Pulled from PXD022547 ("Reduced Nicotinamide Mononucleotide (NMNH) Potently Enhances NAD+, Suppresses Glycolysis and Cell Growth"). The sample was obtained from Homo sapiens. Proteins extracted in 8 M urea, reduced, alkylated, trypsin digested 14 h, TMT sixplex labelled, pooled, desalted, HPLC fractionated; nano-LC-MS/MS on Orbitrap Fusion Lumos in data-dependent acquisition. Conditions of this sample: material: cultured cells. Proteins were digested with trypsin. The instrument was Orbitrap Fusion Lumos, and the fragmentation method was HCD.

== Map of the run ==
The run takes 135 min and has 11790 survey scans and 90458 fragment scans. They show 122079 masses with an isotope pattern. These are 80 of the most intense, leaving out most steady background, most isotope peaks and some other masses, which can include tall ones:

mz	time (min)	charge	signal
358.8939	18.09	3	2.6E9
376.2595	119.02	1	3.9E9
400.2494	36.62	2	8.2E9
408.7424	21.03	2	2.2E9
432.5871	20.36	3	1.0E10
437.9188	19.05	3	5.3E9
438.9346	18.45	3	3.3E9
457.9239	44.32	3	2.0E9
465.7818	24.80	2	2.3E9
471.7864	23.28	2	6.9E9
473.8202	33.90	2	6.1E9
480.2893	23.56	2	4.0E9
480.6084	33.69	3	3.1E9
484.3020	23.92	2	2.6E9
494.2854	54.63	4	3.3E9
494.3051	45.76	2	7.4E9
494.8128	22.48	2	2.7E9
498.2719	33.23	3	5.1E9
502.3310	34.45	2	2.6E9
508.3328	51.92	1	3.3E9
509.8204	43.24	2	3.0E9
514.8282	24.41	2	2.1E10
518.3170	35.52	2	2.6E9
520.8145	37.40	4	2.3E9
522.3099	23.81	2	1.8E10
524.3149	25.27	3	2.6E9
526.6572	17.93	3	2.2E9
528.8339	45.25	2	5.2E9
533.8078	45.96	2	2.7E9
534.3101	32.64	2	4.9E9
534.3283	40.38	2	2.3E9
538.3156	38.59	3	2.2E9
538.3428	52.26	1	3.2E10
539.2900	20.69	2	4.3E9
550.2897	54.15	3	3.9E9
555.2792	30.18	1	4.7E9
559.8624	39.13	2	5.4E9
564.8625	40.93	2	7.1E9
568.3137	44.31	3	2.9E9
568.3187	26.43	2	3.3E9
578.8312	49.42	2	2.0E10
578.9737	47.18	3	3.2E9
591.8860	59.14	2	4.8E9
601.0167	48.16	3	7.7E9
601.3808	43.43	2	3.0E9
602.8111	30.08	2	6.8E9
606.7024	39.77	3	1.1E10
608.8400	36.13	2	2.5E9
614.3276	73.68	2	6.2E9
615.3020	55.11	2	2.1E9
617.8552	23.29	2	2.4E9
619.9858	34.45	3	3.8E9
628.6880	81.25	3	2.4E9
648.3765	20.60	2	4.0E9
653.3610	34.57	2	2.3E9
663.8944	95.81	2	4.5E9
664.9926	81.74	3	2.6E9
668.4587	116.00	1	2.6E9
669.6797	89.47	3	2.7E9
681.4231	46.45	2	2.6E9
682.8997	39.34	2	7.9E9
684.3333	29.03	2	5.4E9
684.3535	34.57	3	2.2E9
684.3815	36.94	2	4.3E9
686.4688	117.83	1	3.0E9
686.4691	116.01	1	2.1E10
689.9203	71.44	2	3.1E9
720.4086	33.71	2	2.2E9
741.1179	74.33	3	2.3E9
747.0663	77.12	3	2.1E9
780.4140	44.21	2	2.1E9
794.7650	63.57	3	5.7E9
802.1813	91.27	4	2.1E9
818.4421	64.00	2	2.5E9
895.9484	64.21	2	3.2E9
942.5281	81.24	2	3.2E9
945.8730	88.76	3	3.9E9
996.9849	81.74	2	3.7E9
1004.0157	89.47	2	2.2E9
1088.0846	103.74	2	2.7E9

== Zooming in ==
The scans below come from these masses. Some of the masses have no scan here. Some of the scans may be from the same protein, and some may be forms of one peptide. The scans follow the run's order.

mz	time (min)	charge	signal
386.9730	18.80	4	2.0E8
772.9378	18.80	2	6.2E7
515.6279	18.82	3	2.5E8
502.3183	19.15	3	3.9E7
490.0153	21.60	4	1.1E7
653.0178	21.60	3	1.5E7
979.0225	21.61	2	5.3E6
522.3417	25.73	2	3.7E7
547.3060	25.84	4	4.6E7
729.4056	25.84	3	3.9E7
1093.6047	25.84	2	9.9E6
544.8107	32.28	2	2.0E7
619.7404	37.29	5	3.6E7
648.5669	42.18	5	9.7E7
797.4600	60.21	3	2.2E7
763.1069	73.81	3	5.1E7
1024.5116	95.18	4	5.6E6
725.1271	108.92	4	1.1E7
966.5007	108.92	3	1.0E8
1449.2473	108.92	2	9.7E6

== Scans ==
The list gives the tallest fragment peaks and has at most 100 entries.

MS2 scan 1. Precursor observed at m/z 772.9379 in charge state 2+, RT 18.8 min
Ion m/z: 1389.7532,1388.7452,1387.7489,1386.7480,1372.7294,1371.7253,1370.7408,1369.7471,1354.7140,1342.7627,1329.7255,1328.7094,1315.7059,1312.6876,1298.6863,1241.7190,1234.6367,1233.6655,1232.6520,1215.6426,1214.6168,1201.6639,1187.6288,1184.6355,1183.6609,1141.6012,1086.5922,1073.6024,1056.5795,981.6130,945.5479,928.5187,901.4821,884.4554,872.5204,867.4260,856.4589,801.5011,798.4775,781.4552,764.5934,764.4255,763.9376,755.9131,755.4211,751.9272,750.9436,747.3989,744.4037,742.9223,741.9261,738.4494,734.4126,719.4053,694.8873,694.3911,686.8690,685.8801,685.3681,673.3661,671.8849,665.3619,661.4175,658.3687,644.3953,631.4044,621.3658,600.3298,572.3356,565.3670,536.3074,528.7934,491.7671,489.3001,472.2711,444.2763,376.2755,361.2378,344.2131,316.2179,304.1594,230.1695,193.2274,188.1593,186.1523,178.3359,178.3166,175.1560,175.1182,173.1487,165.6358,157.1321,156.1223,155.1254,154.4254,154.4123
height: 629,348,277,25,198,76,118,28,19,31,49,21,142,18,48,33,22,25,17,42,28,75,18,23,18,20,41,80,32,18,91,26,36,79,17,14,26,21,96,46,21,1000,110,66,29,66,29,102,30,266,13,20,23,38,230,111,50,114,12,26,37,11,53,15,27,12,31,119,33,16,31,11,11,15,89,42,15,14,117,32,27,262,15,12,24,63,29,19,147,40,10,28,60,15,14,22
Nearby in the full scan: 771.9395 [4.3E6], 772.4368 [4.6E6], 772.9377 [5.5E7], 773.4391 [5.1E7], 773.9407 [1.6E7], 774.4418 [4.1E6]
Labelled peaks: 175.1182: y1, 230.1695: cleaved tag, 304.1594: y2, 316.2179: a1, 344.2131: b1, 444.2763: a2, 472.2711: b2, 528.7934: y6-17^2, 572.3356: a3, 600.3298: b3, 621.3658: b6^2, 644.3953: y3-17, 661.4175: y3, 685.8801: b7^2, 719.4053: a4, 747.3989: b4, 763.9376: precursor-18^2, 764.4255: precursor-17^2, 781.4552: y4-17, 798.4775: y4, 856.4589: a5, 867.4260: b5-17, 884.4554: b5, 928.5187: y5-17, 945.5479: y5, 1056.5795: y6-17, 1073.6024: y6, 1183.6609: y7-18, 1184.6355: y7-17, 1201.6639: y7, 1241.7190: b6, 1342.7627: a7, 1370.7408: b7
Assignment: [TMT6plex]-NQQFHK[TMT6plex]ER 99%
Protein: Non-POU domain-containing octamer-binding protein (NONO, Q15233)

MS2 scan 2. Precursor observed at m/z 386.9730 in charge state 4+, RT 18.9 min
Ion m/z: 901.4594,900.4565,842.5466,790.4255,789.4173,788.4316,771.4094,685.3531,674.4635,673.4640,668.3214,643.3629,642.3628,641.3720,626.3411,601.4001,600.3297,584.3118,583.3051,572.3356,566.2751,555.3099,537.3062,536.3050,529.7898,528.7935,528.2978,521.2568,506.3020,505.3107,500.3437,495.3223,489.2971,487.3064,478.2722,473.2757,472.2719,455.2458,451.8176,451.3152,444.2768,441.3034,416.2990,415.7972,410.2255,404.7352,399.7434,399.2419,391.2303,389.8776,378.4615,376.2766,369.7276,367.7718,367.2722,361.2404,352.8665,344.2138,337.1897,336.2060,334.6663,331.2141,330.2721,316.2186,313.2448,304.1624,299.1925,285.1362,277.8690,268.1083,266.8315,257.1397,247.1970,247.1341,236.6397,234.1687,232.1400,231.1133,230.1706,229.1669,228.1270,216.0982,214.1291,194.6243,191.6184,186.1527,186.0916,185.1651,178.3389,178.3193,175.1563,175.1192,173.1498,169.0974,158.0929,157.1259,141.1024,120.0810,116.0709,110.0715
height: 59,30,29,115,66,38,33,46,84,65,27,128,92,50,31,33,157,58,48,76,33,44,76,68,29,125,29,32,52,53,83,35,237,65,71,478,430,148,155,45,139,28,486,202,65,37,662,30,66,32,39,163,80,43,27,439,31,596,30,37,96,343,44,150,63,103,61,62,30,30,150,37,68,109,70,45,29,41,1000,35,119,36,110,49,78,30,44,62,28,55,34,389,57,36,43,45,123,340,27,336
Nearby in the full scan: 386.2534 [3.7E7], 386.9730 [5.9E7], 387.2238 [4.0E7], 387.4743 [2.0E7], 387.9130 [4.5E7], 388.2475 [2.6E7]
The same neutral mass as scan 1, at another charge and at about the same time. Shared peaks include that scan's b1, b2, b3, y1 and y2.
Labelled peaks: 110.0715: H immonium, 120.0810: F immonium, 158.0929: y1-17, 175.1192: y1, 230.1706: cleaved tag, 257.1397: int(FH-28), 266.8315: y4^3, 285.1362: int(FH), 304.1624: y2, 316.2186: a1, 331.2141: y3^2, 344.2138: b1, 391.2303: y4-17^2, 399.7434: y4^2, 444.2768: a2, 455.2458: b2-17, 472.2719: b2, 473.2757: y5^2, 487.3064: int(K[TMT6plex]E), 495.3223: int(HK[TMT6plex]), 528.2978: y6-18^2, 528.7935: y6-17^2, 537.3062: y6^2, 572.3356: a3, 583.3051: b3-17, 600.3297: b3
Assignment: [TMT6plex]-NQQFHK[TMT6plex]ER 99%
Protein: Non-POU domain-containing octamer-binding protein (NONO, Q15233)

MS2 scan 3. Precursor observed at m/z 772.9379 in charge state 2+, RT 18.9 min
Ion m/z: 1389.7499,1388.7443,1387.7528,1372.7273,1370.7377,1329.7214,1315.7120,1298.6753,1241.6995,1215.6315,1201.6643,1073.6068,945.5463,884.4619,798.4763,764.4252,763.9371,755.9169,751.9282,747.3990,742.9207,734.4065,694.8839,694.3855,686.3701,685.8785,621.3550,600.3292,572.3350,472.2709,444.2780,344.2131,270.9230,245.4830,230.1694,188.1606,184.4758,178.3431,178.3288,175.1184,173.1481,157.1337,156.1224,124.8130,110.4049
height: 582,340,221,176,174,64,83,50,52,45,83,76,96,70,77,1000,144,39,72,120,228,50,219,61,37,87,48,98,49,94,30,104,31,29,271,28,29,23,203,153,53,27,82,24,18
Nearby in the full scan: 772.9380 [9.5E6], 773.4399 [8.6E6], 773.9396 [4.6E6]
Same precursor as scan 1 and at about the same time. Recurring here: scan 1's b6^2, b7, b7^2, y1, y4, y5, y6 and y7.
Labelled peaks: 175.1184: y1, 230.1694: cleaved tag, 344.2131: b1, 444.2780: a2, 472.2709: b2, 572.3350: a3, 600.3292: b3, 621.3550: b6^2, 685.8785: b7^2, 747.3990: b4, 763.9371: precursor-18^2, 764.4252: precursor-17^2, 798.4763: y4, 884.4619: b5, 945.5463: y5, 1073.6068: y6, 1201.6643: y7, 1241.6995: b6, 1370.7377: b7
Assignment: [TMT6plex]-NQQFHK[TMT6plex]ER 99%
Protein: Non-POU domain-containing octamer-binding protein (NONO, Q15233)

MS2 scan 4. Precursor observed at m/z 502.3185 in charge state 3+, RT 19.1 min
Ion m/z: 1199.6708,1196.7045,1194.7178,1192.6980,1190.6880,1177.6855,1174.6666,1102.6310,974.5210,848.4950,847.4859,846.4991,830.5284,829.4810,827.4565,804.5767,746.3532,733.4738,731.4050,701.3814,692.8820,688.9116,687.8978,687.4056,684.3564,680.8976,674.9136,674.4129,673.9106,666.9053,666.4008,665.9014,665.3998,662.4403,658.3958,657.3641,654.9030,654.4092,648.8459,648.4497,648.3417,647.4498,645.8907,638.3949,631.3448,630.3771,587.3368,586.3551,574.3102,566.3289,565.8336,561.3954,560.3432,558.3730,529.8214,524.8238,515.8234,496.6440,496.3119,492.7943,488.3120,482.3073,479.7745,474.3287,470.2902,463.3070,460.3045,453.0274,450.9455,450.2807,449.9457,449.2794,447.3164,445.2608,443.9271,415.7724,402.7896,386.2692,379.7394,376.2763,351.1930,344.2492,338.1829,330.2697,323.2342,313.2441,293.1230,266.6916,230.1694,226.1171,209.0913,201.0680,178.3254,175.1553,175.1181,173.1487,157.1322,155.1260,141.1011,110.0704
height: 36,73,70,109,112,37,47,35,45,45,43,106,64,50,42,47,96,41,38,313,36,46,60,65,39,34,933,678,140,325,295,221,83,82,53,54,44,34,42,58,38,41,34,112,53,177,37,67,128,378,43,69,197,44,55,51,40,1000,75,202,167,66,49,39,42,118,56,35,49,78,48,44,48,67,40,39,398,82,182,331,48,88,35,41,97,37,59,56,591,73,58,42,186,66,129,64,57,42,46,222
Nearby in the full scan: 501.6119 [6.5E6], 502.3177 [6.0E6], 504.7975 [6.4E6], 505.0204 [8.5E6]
Labelled peaks: 230.1694: cleaved tag, 351.1930: b4^2, 376.2763: y1, 386.2692: b1, 402.7896: y3^2, 447.3164: y2, 460.3045: y4^2, 496.3119: precursor-18^3, 496.6440: precursor-17^3, 515.8234: y5-18^2, 524.8238: y5^2, 529.8214: b5^2, 560.3432: y6^2, 586.3551: b3, 684.3564: b4-17, 701.3814: b4, 804.5767: y3
Assignment: [TMT6plex]-RAEDK[TMT6plex]AK[TMT6plex] 99%
Protein: Dynactin subunit 1 (DCTN1, Q14203)

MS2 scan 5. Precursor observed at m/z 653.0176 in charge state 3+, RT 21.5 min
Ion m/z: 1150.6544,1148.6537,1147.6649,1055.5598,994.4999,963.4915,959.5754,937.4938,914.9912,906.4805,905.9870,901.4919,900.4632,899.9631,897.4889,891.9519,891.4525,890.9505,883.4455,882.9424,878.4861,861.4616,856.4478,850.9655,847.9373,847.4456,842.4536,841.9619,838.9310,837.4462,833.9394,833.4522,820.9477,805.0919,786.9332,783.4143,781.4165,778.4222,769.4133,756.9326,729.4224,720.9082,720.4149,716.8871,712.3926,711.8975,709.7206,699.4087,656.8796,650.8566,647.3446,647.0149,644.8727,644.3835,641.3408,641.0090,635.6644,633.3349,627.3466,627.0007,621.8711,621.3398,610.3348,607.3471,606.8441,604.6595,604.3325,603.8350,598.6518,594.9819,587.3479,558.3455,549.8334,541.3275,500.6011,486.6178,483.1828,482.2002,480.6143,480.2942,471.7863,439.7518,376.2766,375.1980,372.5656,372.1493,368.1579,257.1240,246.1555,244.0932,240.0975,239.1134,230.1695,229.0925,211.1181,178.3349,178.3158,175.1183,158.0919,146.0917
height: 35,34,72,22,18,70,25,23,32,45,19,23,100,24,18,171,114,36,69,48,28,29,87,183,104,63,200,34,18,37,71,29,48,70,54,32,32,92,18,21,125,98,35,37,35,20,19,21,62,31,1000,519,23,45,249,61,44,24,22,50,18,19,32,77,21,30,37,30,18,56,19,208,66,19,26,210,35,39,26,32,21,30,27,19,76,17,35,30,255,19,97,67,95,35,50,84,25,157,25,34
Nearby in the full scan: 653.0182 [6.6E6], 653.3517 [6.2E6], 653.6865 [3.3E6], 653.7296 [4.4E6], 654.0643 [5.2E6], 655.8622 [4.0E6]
Labelled peaks: 158.0919: y1-17, 175.1183: y1, 230.1695: cleaved tag, 239.1134: b2-18, 240.0975: b2-17, 244.0932: int(QD), 246.1555: y2, 257.1240: b2, 368.1579: b3-17, 372.1493: int(QQD), 375.1980: y3, 471.7863: y6-17^2, 480.2942: y6^2, 482.2002: b4-18, 483.1828: b4-17, 549.8334: y7-17^2, 558.3455: y7^2, 607.3471: y8-17^2, 610.3348: y13^3, 647.0149: precursor-18^3, 647.3446: precursor-17^3, 656.8796: y9-17^2, 720.4149: y10-18^2, 720.9082: y10-17^2, 729.4224: y10^2, 778.4222: y11-17^2, 783.4143: b11-17^2, 786.9332: y11^2, 841.9619: y12-18^2, 842.4536: y12-17^2, 847.4456: b12-18^2, 847.9373: b12-17^2, 850.9655: y12^2, 856.4478: b12^2, 883.4455: b13-17^2, 905.9870: y13-18^2, 906.4805: y13-17^2, 914.9912: y13^2, 959.5754: y6
Assignment: QQQDQVDRNIK[TMT6plex]EAR 99%
Protein: Non-POU domain-containing octamer-binding protein (NONO, Q15233)

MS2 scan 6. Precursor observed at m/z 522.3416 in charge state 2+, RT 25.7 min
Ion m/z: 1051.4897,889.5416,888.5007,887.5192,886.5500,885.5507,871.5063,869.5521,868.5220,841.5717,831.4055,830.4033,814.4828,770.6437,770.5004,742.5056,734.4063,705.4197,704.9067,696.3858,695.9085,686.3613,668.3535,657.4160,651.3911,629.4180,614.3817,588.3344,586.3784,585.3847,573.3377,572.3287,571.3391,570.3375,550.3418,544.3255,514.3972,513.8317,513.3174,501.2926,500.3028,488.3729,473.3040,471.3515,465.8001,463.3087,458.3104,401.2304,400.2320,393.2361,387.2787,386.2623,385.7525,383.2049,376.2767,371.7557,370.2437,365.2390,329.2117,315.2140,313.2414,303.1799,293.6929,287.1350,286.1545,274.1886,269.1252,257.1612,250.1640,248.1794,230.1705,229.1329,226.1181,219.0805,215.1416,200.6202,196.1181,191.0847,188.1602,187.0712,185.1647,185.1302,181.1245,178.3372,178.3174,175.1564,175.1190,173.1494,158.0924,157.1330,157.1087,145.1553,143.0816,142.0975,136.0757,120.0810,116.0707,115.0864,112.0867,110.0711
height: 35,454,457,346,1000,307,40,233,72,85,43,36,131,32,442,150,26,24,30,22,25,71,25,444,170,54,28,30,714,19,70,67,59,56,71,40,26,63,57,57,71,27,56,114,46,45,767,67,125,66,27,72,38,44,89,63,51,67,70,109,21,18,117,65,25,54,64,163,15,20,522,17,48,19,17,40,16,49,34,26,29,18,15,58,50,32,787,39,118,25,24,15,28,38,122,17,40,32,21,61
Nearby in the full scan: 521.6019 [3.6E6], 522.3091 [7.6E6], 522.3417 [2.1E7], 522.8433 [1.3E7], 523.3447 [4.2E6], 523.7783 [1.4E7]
Labelled peaks: 112.0867: R-17 immonium, 157.1087: y1-18, 158.0924: y1-17, 175.1190: y1, 230.1705: cleaved tag, 257.1612: y2-17, 274.1886: y2, 329.2117: b4^2, 370.2437: y3-17, 385.7525: b5^2, 458.3104: y4, 465.8001: y6^2, 471.3515: b2, 513.8317: precursor-17^2, 573.3377: y5, 586.3784: b3, 629.4180: a4, 657.4160: b4, 742.5056: a5, 770.5004: b5
Assignment: LK[TMT6plex]DALVR 98%
Protein: Dynactin subunit 1 (DCTN1, Q14203)

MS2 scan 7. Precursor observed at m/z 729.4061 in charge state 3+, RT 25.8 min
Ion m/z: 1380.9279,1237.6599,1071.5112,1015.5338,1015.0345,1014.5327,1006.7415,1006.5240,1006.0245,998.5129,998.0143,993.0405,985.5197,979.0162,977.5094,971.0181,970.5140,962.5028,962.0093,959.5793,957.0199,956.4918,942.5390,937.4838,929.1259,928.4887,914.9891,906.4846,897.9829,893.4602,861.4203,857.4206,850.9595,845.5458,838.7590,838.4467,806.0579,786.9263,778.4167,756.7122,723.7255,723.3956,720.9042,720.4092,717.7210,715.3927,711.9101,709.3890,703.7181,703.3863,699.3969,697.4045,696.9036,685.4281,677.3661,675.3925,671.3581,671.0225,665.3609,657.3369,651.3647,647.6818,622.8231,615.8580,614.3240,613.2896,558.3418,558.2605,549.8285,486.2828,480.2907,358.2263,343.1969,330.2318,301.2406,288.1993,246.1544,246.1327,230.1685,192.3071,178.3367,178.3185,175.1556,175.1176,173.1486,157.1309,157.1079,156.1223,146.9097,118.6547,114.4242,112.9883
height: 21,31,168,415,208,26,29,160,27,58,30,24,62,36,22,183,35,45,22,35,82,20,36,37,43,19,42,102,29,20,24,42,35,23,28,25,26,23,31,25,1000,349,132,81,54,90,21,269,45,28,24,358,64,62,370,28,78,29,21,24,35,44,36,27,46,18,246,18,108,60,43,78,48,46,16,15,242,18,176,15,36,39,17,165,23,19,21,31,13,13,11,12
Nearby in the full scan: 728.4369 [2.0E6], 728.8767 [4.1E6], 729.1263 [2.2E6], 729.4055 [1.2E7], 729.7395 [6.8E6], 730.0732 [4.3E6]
Compared with scan 5, this peptide measures about 229.17 Da heavier. Recurring here: that scan's y1, y2, y6, y6^2, y7^2, y11^2, y12^2 and y13^2. Moved by the same mass, divided by the ion's charge: that scan's b2 to 486.2828, b12^2 to 971.0181.
Labelled peaks: 157.1079: y1-18, 175.1176: y1, 230.1685: cleaved tag, 246.1544: y2, 330.2318: a1, 358.2263: b1, 480.2907: y6^2, 486.2828: b2, 549.8285: y7-17^2, 558.3418: y7^2, 615.8580: y8^2, 720.4092: y10-18^2, 720.9042: y10-17^2, 723.3956: precursor-18^3, 723.7255: precursor-17^3, 778.4167: y11-17^2, 786.9263: y11^2, 845.5458: y5, 850.9595: y12^2, 857.4206: b5, 897.9829: b11-17^2, 906.4846: y13-17^2, 914.9891: y13^2, 942.5390: y6-17, 956.4918: b6, 959.5793: y6, 962.0093: b12-18^2, 962.5028: b12-17^2, 971.0181: b12^2, 998.0143: b13-17^2, 998.5129: b13-17^2+i, 1071.5112: b7
Assignment: [TMT6plex]-QQQDQVDRNIK[TMT6plex]EAR 99%
Protein: Non-POU domain-containing octamer-binding protein (NONO, Q15233)

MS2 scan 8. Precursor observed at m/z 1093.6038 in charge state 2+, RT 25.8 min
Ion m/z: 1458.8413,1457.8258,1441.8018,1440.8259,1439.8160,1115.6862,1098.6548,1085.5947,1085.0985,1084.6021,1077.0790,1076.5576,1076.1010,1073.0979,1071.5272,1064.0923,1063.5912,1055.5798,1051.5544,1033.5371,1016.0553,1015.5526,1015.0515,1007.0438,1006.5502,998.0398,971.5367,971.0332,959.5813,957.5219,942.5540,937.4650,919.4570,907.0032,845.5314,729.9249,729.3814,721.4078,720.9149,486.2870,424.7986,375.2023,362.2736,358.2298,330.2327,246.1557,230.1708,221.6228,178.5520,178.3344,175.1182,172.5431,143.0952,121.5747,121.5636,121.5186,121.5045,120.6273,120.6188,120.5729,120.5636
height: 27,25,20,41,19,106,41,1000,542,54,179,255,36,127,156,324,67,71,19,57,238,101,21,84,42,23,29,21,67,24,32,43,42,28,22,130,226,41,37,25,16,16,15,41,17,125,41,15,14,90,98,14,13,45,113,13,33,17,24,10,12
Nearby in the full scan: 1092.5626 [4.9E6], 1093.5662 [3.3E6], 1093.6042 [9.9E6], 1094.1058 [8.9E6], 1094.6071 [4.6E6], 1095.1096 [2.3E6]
The same neutral mass as scan 7, in a different charge state and at about the same time. Recurring here: that scan's b1, b2, b7, b12^2, y1, y2, y5 and y6.
Labelled peaks: 175.1182: y1, 230.1708: cleaved tag, 246.1557: y2, 330.2327: a1, 358.2298: b1, 375.2023: y3, 486.2870: b2, 720.9149: y10-17^2, 729.3814: b4, 845.5314: y5, 942.5540: y6-17, 959.5813: y6, 971.0332: b12^2, 971.5367: b12^2+i, 998.0398: b13-17^2, 1006.5502: b13^2, 1007.0438: b13^2+i, 1071.5272: b7, 1084.6021: precursor-18^2, 1085.0985: precursor-17^2, 1085.5947: precursor-17^2+i, 1098.6548: y7-17, 1115.6862: y7, 1439.8160: y10-18, 1440.8259: y10-17, 1457.8258: y10, 1458.8413: y10+i
Assignment: [TMT6plex]-QQQDQVDRNIK[TMT6plex]EAR 99%
Protein: Non-POU domain-containing octamer-binding protein (NONO, Q15233)

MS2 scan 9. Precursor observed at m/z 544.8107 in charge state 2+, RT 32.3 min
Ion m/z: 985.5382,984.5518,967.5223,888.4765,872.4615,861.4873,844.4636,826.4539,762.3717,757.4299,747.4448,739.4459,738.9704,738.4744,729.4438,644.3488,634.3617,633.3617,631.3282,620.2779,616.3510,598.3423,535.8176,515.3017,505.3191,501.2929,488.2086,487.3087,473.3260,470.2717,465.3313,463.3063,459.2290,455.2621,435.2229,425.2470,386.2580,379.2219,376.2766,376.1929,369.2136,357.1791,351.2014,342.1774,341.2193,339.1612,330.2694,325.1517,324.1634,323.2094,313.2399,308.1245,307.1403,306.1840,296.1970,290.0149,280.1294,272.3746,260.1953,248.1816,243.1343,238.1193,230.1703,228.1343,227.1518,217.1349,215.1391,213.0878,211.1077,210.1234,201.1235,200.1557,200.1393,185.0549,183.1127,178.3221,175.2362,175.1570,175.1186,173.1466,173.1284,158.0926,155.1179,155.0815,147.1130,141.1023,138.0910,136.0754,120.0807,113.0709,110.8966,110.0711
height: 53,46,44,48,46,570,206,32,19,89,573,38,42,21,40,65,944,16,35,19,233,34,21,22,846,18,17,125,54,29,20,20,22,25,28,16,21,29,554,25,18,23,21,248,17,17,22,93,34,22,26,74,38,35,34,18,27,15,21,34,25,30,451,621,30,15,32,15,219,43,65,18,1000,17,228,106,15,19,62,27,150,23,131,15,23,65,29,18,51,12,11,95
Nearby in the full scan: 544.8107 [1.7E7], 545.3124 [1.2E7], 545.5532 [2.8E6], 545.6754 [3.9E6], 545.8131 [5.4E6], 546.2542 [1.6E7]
Labelled peaks: 200.1393: a2, 210.1234: b2-18, 211.1077: b2-17, 215.1391: int(LE-28), 228.1343: b2, 230.1703: cleaved tag, 243.1343: int(LE), 324.1634: b3-18, 325.1517: b3-17, 341.2193: int(LNL), 342.1774: b3, 357.1791: int(NLE), 376.2766: y1, 455.2621: b4, 487.3087: y2-18, 505.3191: y2, 616.3510: y3-18, 634.3617: y3, 747.4448: y4, 844.4636: y5-17, 861.4873: y5
Assignment: NLNLEEK[TMT6plex] 98%
Protein: Dynactin subunit 1 (DCTN1, Q14203)

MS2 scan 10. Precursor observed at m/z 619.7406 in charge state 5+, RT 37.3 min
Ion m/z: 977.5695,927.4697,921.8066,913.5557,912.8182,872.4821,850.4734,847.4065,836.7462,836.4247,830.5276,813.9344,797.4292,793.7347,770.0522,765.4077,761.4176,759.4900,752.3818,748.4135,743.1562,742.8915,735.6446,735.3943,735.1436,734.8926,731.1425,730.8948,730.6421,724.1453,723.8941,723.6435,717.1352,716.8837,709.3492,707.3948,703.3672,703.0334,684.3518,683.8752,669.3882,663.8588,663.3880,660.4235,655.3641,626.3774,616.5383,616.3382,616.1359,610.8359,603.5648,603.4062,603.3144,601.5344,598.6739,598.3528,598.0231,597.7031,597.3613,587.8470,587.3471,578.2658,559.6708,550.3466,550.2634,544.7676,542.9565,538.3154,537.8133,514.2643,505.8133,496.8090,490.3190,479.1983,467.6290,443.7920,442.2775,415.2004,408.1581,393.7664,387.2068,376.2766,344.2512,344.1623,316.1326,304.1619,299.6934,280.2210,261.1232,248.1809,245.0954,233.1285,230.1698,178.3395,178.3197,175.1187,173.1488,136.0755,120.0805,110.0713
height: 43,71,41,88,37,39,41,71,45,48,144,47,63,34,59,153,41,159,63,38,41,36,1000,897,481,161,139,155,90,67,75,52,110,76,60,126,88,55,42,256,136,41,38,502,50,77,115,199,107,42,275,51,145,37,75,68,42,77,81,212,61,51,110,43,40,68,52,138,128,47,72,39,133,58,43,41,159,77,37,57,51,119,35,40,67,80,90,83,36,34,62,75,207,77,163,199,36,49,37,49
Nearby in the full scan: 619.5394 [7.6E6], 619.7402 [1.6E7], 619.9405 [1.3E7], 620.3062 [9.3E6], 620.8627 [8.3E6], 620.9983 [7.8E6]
Labelled peaks: 120.0805: F immonium, 175.1187: y1, 230.1698: cleaved tag, 299.6934: y5^2, 393.7664: b3^2, 442.2775: y4, 467.6290: b6^3, 544.7676: y9^2, 559.6708: b8^3, 597.3613: b9^3, 616.1359: precursor-17^5, 616.3382: precursor-17^5+i, 616.5383: precursor-17^5+2i, 626.3774: b10^3, 669.3882: b11^3, 684.3518: y15^3, 707.3948: b12^3, 709.3492: y12^2, 770.0522: y17^3, 793.7347: y18^3, 797.4292: y7-17, 836.4247: y19^3, 847.4065: y14^2
Assignment: [TMT6plex]-K[TMT6plex]QAQEK[TMT6plex]FELSENC[Carbamidomethyl]SERPGLR via the M+1 peak 99%
Protein: Dynactin subunit 1 (DCTN1, Q14203)

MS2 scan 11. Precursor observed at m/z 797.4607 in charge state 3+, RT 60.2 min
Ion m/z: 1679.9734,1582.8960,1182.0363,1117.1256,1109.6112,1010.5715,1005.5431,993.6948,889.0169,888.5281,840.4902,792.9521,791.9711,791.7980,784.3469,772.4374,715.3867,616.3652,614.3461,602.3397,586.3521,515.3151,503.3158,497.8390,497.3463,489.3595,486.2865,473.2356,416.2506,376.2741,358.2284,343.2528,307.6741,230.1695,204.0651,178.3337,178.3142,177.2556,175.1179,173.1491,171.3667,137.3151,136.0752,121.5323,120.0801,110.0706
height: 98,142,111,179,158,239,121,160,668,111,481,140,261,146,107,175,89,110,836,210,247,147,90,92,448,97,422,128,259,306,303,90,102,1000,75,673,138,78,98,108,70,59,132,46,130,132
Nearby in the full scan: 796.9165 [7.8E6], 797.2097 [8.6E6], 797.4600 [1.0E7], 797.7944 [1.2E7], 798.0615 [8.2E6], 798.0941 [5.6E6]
Labelled peaks: 120.0801: F immonium, 230.1695: cleaved tag, 358.2284: b1, 376.2741: y1, 486.2865: b2, 489.3595: y2, 497.3463: y4^2, 586.3521: a3, 614.3461: b3, 791.9711: y9^2, 840.4902: y10^2, 889.0169: y11^2, 1679.9734: y10
Assignment: [TMT6plex]-QQQPPPETFDFK[TMT6plex]IK[TMT6plex] 99%
Protein: Dynactin subunit 1 (DCTN1, Q14203)

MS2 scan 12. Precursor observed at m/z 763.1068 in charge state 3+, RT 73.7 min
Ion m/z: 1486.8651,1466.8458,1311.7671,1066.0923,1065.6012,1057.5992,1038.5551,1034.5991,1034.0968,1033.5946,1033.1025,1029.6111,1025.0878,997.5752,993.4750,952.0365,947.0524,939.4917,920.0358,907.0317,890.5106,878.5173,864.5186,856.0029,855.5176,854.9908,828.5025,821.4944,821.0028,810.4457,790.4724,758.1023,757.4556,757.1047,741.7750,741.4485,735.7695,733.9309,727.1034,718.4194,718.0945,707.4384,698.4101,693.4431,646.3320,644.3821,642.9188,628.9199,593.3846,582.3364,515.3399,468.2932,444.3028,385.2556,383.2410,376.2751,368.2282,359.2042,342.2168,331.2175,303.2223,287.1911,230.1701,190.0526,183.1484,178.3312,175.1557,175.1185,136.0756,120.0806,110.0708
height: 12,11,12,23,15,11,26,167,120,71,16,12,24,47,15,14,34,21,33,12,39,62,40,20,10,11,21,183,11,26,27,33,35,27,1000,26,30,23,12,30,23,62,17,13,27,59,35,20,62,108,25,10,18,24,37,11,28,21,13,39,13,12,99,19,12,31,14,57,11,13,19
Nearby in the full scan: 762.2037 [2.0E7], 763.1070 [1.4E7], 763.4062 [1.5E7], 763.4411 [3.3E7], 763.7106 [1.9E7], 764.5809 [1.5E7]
Labelled peaks: 175.1185: y1, 230.1701: cleaved tag, 303.2223: a1, 331.2175: b1, 368.2282: y3-17, 385.2556: y3, 444.3028: b2, 468.2932: y4-64, 515.3399: b3, 582.3364: y5-64, 593.3846: b7^2, 642.9188: b8^2, 644.3821: b4, 646.3320: y5, 707.4384: b9^2, 741.7750: precursor-64^3, 757.1047: precursor-18^3, 810.4457: y7-64, 821.4944: b11^2, 828.5025: b6, 878.5173: b12^2, 939.4917: y8-64, 952.0365: b13^2, 1038.5551: y9-64, 1466.8458: y11-64
Assignment: [TMT6plex]-TLAEIAK[TMT6plex]VELDNM[Oxidation]PLR 99%
Protein: Non-POU domain-containing octamer-binding protein (NONO, Q15233)

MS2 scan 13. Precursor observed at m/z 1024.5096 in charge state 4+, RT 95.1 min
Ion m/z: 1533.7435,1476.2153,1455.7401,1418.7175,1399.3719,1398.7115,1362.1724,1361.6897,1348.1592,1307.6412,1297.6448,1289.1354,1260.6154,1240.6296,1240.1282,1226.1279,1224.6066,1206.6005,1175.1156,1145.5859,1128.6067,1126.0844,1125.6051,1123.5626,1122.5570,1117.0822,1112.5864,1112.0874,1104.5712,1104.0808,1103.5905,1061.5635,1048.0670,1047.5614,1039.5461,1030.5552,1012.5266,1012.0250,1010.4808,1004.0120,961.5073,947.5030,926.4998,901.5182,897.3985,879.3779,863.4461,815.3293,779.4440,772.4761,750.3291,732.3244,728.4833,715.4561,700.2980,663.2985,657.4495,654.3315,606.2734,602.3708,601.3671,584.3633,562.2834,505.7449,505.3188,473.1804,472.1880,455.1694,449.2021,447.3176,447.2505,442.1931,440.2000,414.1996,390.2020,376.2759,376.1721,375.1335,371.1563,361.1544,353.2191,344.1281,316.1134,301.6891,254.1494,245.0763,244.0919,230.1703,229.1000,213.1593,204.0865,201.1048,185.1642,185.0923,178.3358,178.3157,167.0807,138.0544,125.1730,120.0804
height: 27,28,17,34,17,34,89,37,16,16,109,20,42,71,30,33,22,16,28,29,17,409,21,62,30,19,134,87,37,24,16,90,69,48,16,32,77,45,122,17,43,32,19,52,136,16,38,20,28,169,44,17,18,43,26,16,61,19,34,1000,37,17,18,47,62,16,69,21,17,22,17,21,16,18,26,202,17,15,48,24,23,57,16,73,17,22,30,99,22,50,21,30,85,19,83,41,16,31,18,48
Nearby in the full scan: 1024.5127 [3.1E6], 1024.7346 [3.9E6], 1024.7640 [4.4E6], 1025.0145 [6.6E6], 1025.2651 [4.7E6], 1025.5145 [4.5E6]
Labelled peaks: 120.0804: F immonium, 201.1048: int(PM-28), 229.1000: int(PM), 230.1703: cleaved tag, 244.0919: int(DQ), 245.0763: int(DE), 301.6891: y3^2, 316.1134: int(EEG), 344.1281: int(PMD), 375.1335: int(MDQ), 376.2759: y1, 390.2020: b1, 472.1880: int(PMDQ), 505.3188: y2, 584.3633: y3-18, 602.3708: y3, 606.2734: b3, 663.2985: b4, 700.2980: int(PMDQLD), 715.4561: y4, 732.3244: b5-18, 750.3291: b5, 772.4761: y5, 863.4461: b13^2, 879.3779: b6-18, 897.3985: b6, 901.5182: y6, 961.5073: b15^2, 1010.4808: b7, 1012.0250: b16^2, 1012.5266: b16^2+i, 1030.5552: y7, 1061.5635: b17^2, 1117.0822: b18-18^2, 1123.5626: b8, 1126.0844: b18^2, 1145.5859: y8, 1206.6005: b9-18, 1224.6066: b9, 1240.1282: b20^2, 1240.6296: b20^2+i, 1260.6154: y9, 1289.1354: b21-17^2, 1297.6448: b21^2, 1307.6412: b10-18
Assignment: [TMT6plex]-C[Carbamidomethyl]SEGSFLLTTFPRPVTVEPMDQLDDEEGLPEK[TMT6plex] 99%
Protein: Non-POU domain-containing octamer-binding protein (NONO, Q15233)

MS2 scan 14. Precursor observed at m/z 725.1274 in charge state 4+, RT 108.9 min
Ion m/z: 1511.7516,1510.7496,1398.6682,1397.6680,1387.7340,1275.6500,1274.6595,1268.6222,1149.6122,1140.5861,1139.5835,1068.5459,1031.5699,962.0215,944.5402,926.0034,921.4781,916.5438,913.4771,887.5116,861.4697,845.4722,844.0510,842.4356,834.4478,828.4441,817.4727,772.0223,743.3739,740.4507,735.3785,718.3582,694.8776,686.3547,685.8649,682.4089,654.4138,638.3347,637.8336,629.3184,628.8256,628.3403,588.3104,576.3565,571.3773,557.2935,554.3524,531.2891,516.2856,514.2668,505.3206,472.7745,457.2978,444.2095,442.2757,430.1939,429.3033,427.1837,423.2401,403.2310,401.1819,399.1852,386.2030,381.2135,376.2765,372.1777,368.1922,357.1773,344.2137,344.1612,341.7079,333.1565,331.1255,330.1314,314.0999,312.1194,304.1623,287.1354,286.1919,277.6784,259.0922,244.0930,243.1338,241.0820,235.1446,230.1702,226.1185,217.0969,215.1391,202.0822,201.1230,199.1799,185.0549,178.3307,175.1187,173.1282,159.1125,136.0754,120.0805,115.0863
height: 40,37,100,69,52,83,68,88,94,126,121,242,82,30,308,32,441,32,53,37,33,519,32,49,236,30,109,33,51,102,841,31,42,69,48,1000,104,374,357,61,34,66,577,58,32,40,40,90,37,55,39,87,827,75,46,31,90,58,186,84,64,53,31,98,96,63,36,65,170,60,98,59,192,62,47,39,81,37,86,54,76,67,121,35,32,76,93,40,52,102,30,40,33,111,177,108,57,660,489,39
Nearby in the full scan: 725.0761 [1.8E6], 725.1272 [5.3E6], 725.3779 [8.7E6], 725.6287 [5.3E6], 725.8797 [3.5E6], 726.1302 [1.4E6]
Labelled peaks: 120.0805: F immonium, 136.0754: Y immonium, 175.1187: y1, 202.0822: int(SN), 215.1391: int(EL-28), 226.1185: int(PQ), 230.1702: cleaved tag, 241.0820: int(EE-18), 243.1338: int(EL), 244.0930: int(NE), 259.0922: int(EE), 287.1354: y2-17, 304.1623: y2, 312.1194: int(EEA-18), 330.1314: int(EEA), 331.1255: int(SNE), 333.1565: int(FGQ), 344.2137: b1, 357.1773: int(NEL), 368.1922: y6^2, 372.1777: int(LEE), 386.2030: y3-17, 403.2310: y3, 429.3033: a2, 430.1939: int(VSNE), 444.2095: int(SNEL), 457.2978: b2, 514.2668: y4-17, 531.2891: y4, 554.3524: b3, 588.3104: y5, 654.4138: a4, 682.4089: b4, 718.3582: y6-17, 735.3785: y6, 817.4727: a5, 828.4441: b5-17, 834.4478: y7, 845.4722: b5, 916.5438: a6, 921.4781: y8, 944.5402: b6, 1031.5699: b7, 1068.5459: y9, 1139.5835: y10, 1140.5861: y10+i, 1268.6222: y11, 1274.6595: b9, 1387.7340: b10, 1397.6680: y12, 1398.6682: y12+i, 1510.7496: y13, 1511.7516: y13+i
Assignment: [TMT6plex]-NLPQYVSNELLEEAFSVFGQVER 99%
Protein: Non-POU domain-containing octamer-binding protein (NONO, Q15233)

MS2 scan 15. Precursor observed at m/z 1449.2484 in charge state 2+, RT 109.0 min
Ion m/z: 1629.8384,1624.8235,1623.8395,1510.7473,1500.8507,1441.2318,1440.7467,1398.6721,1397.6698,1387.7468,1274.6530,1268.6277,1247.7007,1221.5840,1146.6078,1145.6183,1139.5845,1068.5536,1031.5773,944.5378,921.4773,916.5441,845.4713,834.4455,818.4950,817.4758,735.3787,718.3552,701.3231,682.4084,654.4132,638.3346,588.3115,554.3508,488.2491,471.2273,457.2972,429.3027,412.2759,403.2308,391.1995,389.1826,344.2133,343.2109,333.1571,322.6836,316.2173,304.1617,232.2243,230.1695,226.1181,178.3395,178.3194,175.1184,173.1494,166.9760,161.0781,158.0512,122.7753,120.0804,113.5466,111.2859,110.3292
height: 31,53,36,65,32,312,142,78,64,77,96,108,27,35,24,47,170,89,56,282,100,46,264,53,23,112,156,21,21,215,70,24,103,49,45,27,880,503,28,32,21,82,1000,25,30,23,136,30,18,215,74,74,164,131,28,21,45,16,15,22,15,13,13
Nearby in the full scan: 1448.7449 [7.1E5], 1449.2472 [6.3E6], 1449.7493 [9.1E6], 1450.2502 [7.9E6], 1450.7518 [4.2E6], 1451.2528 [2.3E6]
Same neutral mass as scan 14, in a different charge state and at about the same time. Recurring here: scan 14's y6, y7, y8, y9, y10, y11, y12 and y13.
Labelled peaks: 120.0804: F immonium, 175.1184: y1, 226.1181: int(PQ), 230.1695: cleaved tag, 304.1617: y2, 316.2173: a1, 333.1571: int(FGQ), 344.2133: b1, 389.1826: int(PQY), 391.1995: int(QYV), 403.2308: y3, 429.3027: a2, 457.2972: b2, 488.2491: int(PQYV), 554.3508: b3, 588.3115: y5, 654.4132: a4, 682.4084: b4, 718.3552: y6-17, 735.3787: y6, 817.4758: a5, 834.4455: y7, 845.4713: b5, 916.5441: a6, 921.4773: y8, 944.5378: b6, 1031.5773: b7, 1068.5536: y9, 1139.5845: y10, 1145.6183: b8, 1268.6277: y11, 1274.6530: b9, 1387.7468: b10, 1397.6698: y12, 1398.6721: y12+i, 1440.7467: precursor-17^2, 1510.7473: y13, 1623.8395: y14
Assignment: [TMT6plex]-NLPQYVSNELLEEAFSVFGQVER 99%
Protein: Non-POU domain-containing octamer-binding protein (NONO, Q15233)

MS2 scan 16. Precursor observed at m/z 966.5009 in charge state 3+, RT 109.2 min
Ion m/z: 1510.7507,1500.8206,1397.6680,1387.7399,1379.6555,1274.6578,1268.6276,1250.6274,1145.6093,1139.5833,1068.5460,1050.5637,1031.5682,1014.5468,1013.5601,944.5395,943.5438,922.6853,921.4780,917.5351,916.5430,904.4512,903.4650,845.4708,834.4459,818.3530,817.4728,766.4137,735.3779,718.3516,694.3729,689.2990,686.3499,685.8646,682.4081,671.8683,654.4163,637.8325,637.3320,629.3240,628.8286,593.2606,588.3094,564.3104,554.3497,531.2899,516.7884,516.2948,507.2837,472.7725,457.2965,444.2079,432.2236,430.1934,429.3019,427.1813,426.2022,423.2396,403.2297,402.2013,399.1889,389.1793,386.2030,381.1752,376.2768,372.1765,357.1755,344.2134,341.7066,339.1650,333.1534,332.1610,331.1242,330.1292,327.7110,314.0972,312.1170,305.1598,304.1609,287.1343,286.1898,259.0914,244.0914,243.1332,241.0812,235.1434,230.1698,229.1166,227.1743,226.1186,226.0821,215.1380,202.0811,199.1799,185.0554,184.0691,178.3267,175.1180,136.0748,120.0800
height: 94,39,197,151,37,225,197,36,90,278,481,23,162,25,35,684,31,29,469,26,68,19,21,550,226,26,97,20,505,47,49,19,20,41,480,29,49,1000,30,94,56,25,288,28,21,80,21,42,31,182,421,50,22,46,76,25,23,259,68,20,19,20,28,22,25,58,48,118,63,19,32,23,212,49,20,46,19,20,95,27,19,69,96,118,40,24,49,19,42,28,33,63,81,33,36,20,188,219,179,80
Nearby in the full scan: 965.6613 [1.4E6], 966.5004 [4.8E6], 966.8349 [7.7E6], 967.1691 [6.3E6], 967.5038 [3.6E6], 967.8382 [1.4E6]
The same neutral mass as scan 14, at another charge and at about the same time. Shared peaks include that scan's y6, y7, y8, y9, y10, y11, y12 and y13.
Labelled peaks: 120.0800: F immonium, 136.0748: Y immonium, 175.1180: y1, 199.1799: int(LL-28), 202.0811: int(SN), 215.1380: int(EL-28), 226.0821: int(NE-18), 226.1186: int(PQ), 227.1743: int(LL), 229.1166: int(VE), 230.1698: cleaved tag, 241.0812: int(EE-18), 243.1332: int(EL), 244.0914: int(NE), 259.0914: int(EE), 287.1343: y2-17, 304.1609: y2, 312.1170: int(EEA-18), 330.1292: int(EEA), 331.1242: int(SNE), 333.1534: int(FGQ), 339.1650: int(NEL-18), 344.2134: b1, 357.1755: int(NEL), 372.1765: int(LEE), 386.2030: y3-17, 389.1793: int(PQY), 403.2297: y3, 429.3019: a2, 430.1934: int(VSNE), 432.2236: int(VFGQ), 444.2079: int(SNEL), 457.2965: b2, 531.2899: y4, 554.3497: b3, 588.3094: y5, 654.4163: a4, 682.4081: b4, 718.3516: y6-17, 735.3779: y6, 817.4728: a5, 834.4459: y7, 845.4708: b5, 903.4650: y8-18, 904.4512: y8-17, 916.5430: a6, 921.4780: y8, 944.5395: b6, 1013.5601: b7-18, 1014.5468: b7-17, 1031.5682: b7, 1068.5460: y9, 1139.5833: y10, 1145.6093: b8, 1268.6276: y11, 1274.6578: b9, 1379.6555: y12-18, 1387.7399: b10, 1397.6680: y12, 1500.8206: b11, 1510.7507: y13
Assignment: [TMT6plex]-NLPQYVSNELLEEAFSVFGQVER 99%
Protein: Non-POU domain-containing octamer-binding protein (NONO, Q15233)

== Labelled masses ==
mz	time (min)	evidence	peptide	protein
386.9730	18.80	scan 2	[TMT6plex]-NQQFHK[TMT6plex]ER	NONO
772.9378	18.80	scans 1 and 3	[TMT6plex]-NQQFHK[TMT6plex]ER	NONO
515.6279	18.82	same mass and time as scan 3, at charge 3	[TMT6plex]-NQQFHK[TMT6plex]ER	NONO
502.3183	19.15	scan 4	[TMT6plex]-RAEDK[TMT6plex]AK[TMT6plex]	DCTN1
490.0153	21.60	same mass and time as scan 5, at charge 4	QQQDQVDRNIK[TMT6plex]EAR	NONO
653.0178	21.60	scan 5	QQQDQVDRNIK[TMT6plex]EAR	NONO
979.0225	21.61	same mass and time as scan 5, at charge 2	QQQDQVDRNIK[TMT6plex]EAR	NONO
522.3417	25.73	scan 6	LK[TMT6plex]DALVR	DCTN1
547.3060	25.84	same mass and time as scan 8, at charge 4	[TMT6plex]-QQQDQVDRNIK[TMT6plex]EAR	NONO
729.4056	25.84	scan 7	[TMT6plex]-QQQDQVDRNIK[TMT6plex]EAR	NONO
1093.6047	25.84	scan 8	[TMT6plex]-QQQDQVDRNIK[TMT6plex]EAR	NONO
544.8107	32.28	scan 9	NLNLEEK[TMT6plex]	DCTN1
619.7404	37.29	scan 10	[TMT6plex]-K[TMT6plex]QAQEK[TMT6plex]FELSENC[Carbamidomethyl]SERPGLR via the M+1 peak	DCTN1
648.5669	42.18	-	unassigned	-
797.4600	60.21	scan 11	[TMT6plex]-QQQPPPETFDFK[TMT6plex]IK[TMT6plex]	DCTN1
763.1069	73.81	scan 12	[TMT6plex]-TLAEIAK[TMT6plex]VELDNM[Oxidation]PLR	NONO
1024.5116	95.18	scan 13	[TMT6plex]-C[Carbamidomethyl]SEGSFLLTTFPRPVTVEPMDQLDDEEGLPEK[TMT6plex]	NONO
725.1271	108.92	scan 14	[TMT6plex]-NLPQYVSNELLEEAFSVFGQVER	NONO
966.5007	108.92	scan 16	[TMT6plex]-NLPQYVSNELLEEAFSVFGQVER	NONO
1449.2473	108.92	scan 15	[TMT6plex]-NLPQYVSNELLEEAFSVFGQVER	NONO

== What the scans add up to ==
- Scans 1, 2, 3, 5, 7, 8, 12, 13, 14, 15 and 16: 5 peptides of Non-POU domain-containing octamer-binding protein (NONO, Q15233). These scans cover residues 120-135, 154-176, 208-239, 244-251 and 280-293 of its 471 residues.
- Scans 4, 6, 9, 10 and 11: 5 peptides of Dynactin subunit 1 (DCTN1, Q14203). These scans cover residues 238-244, 370-376, 447-453, 545-558 and 624-643 of its 1278 residues.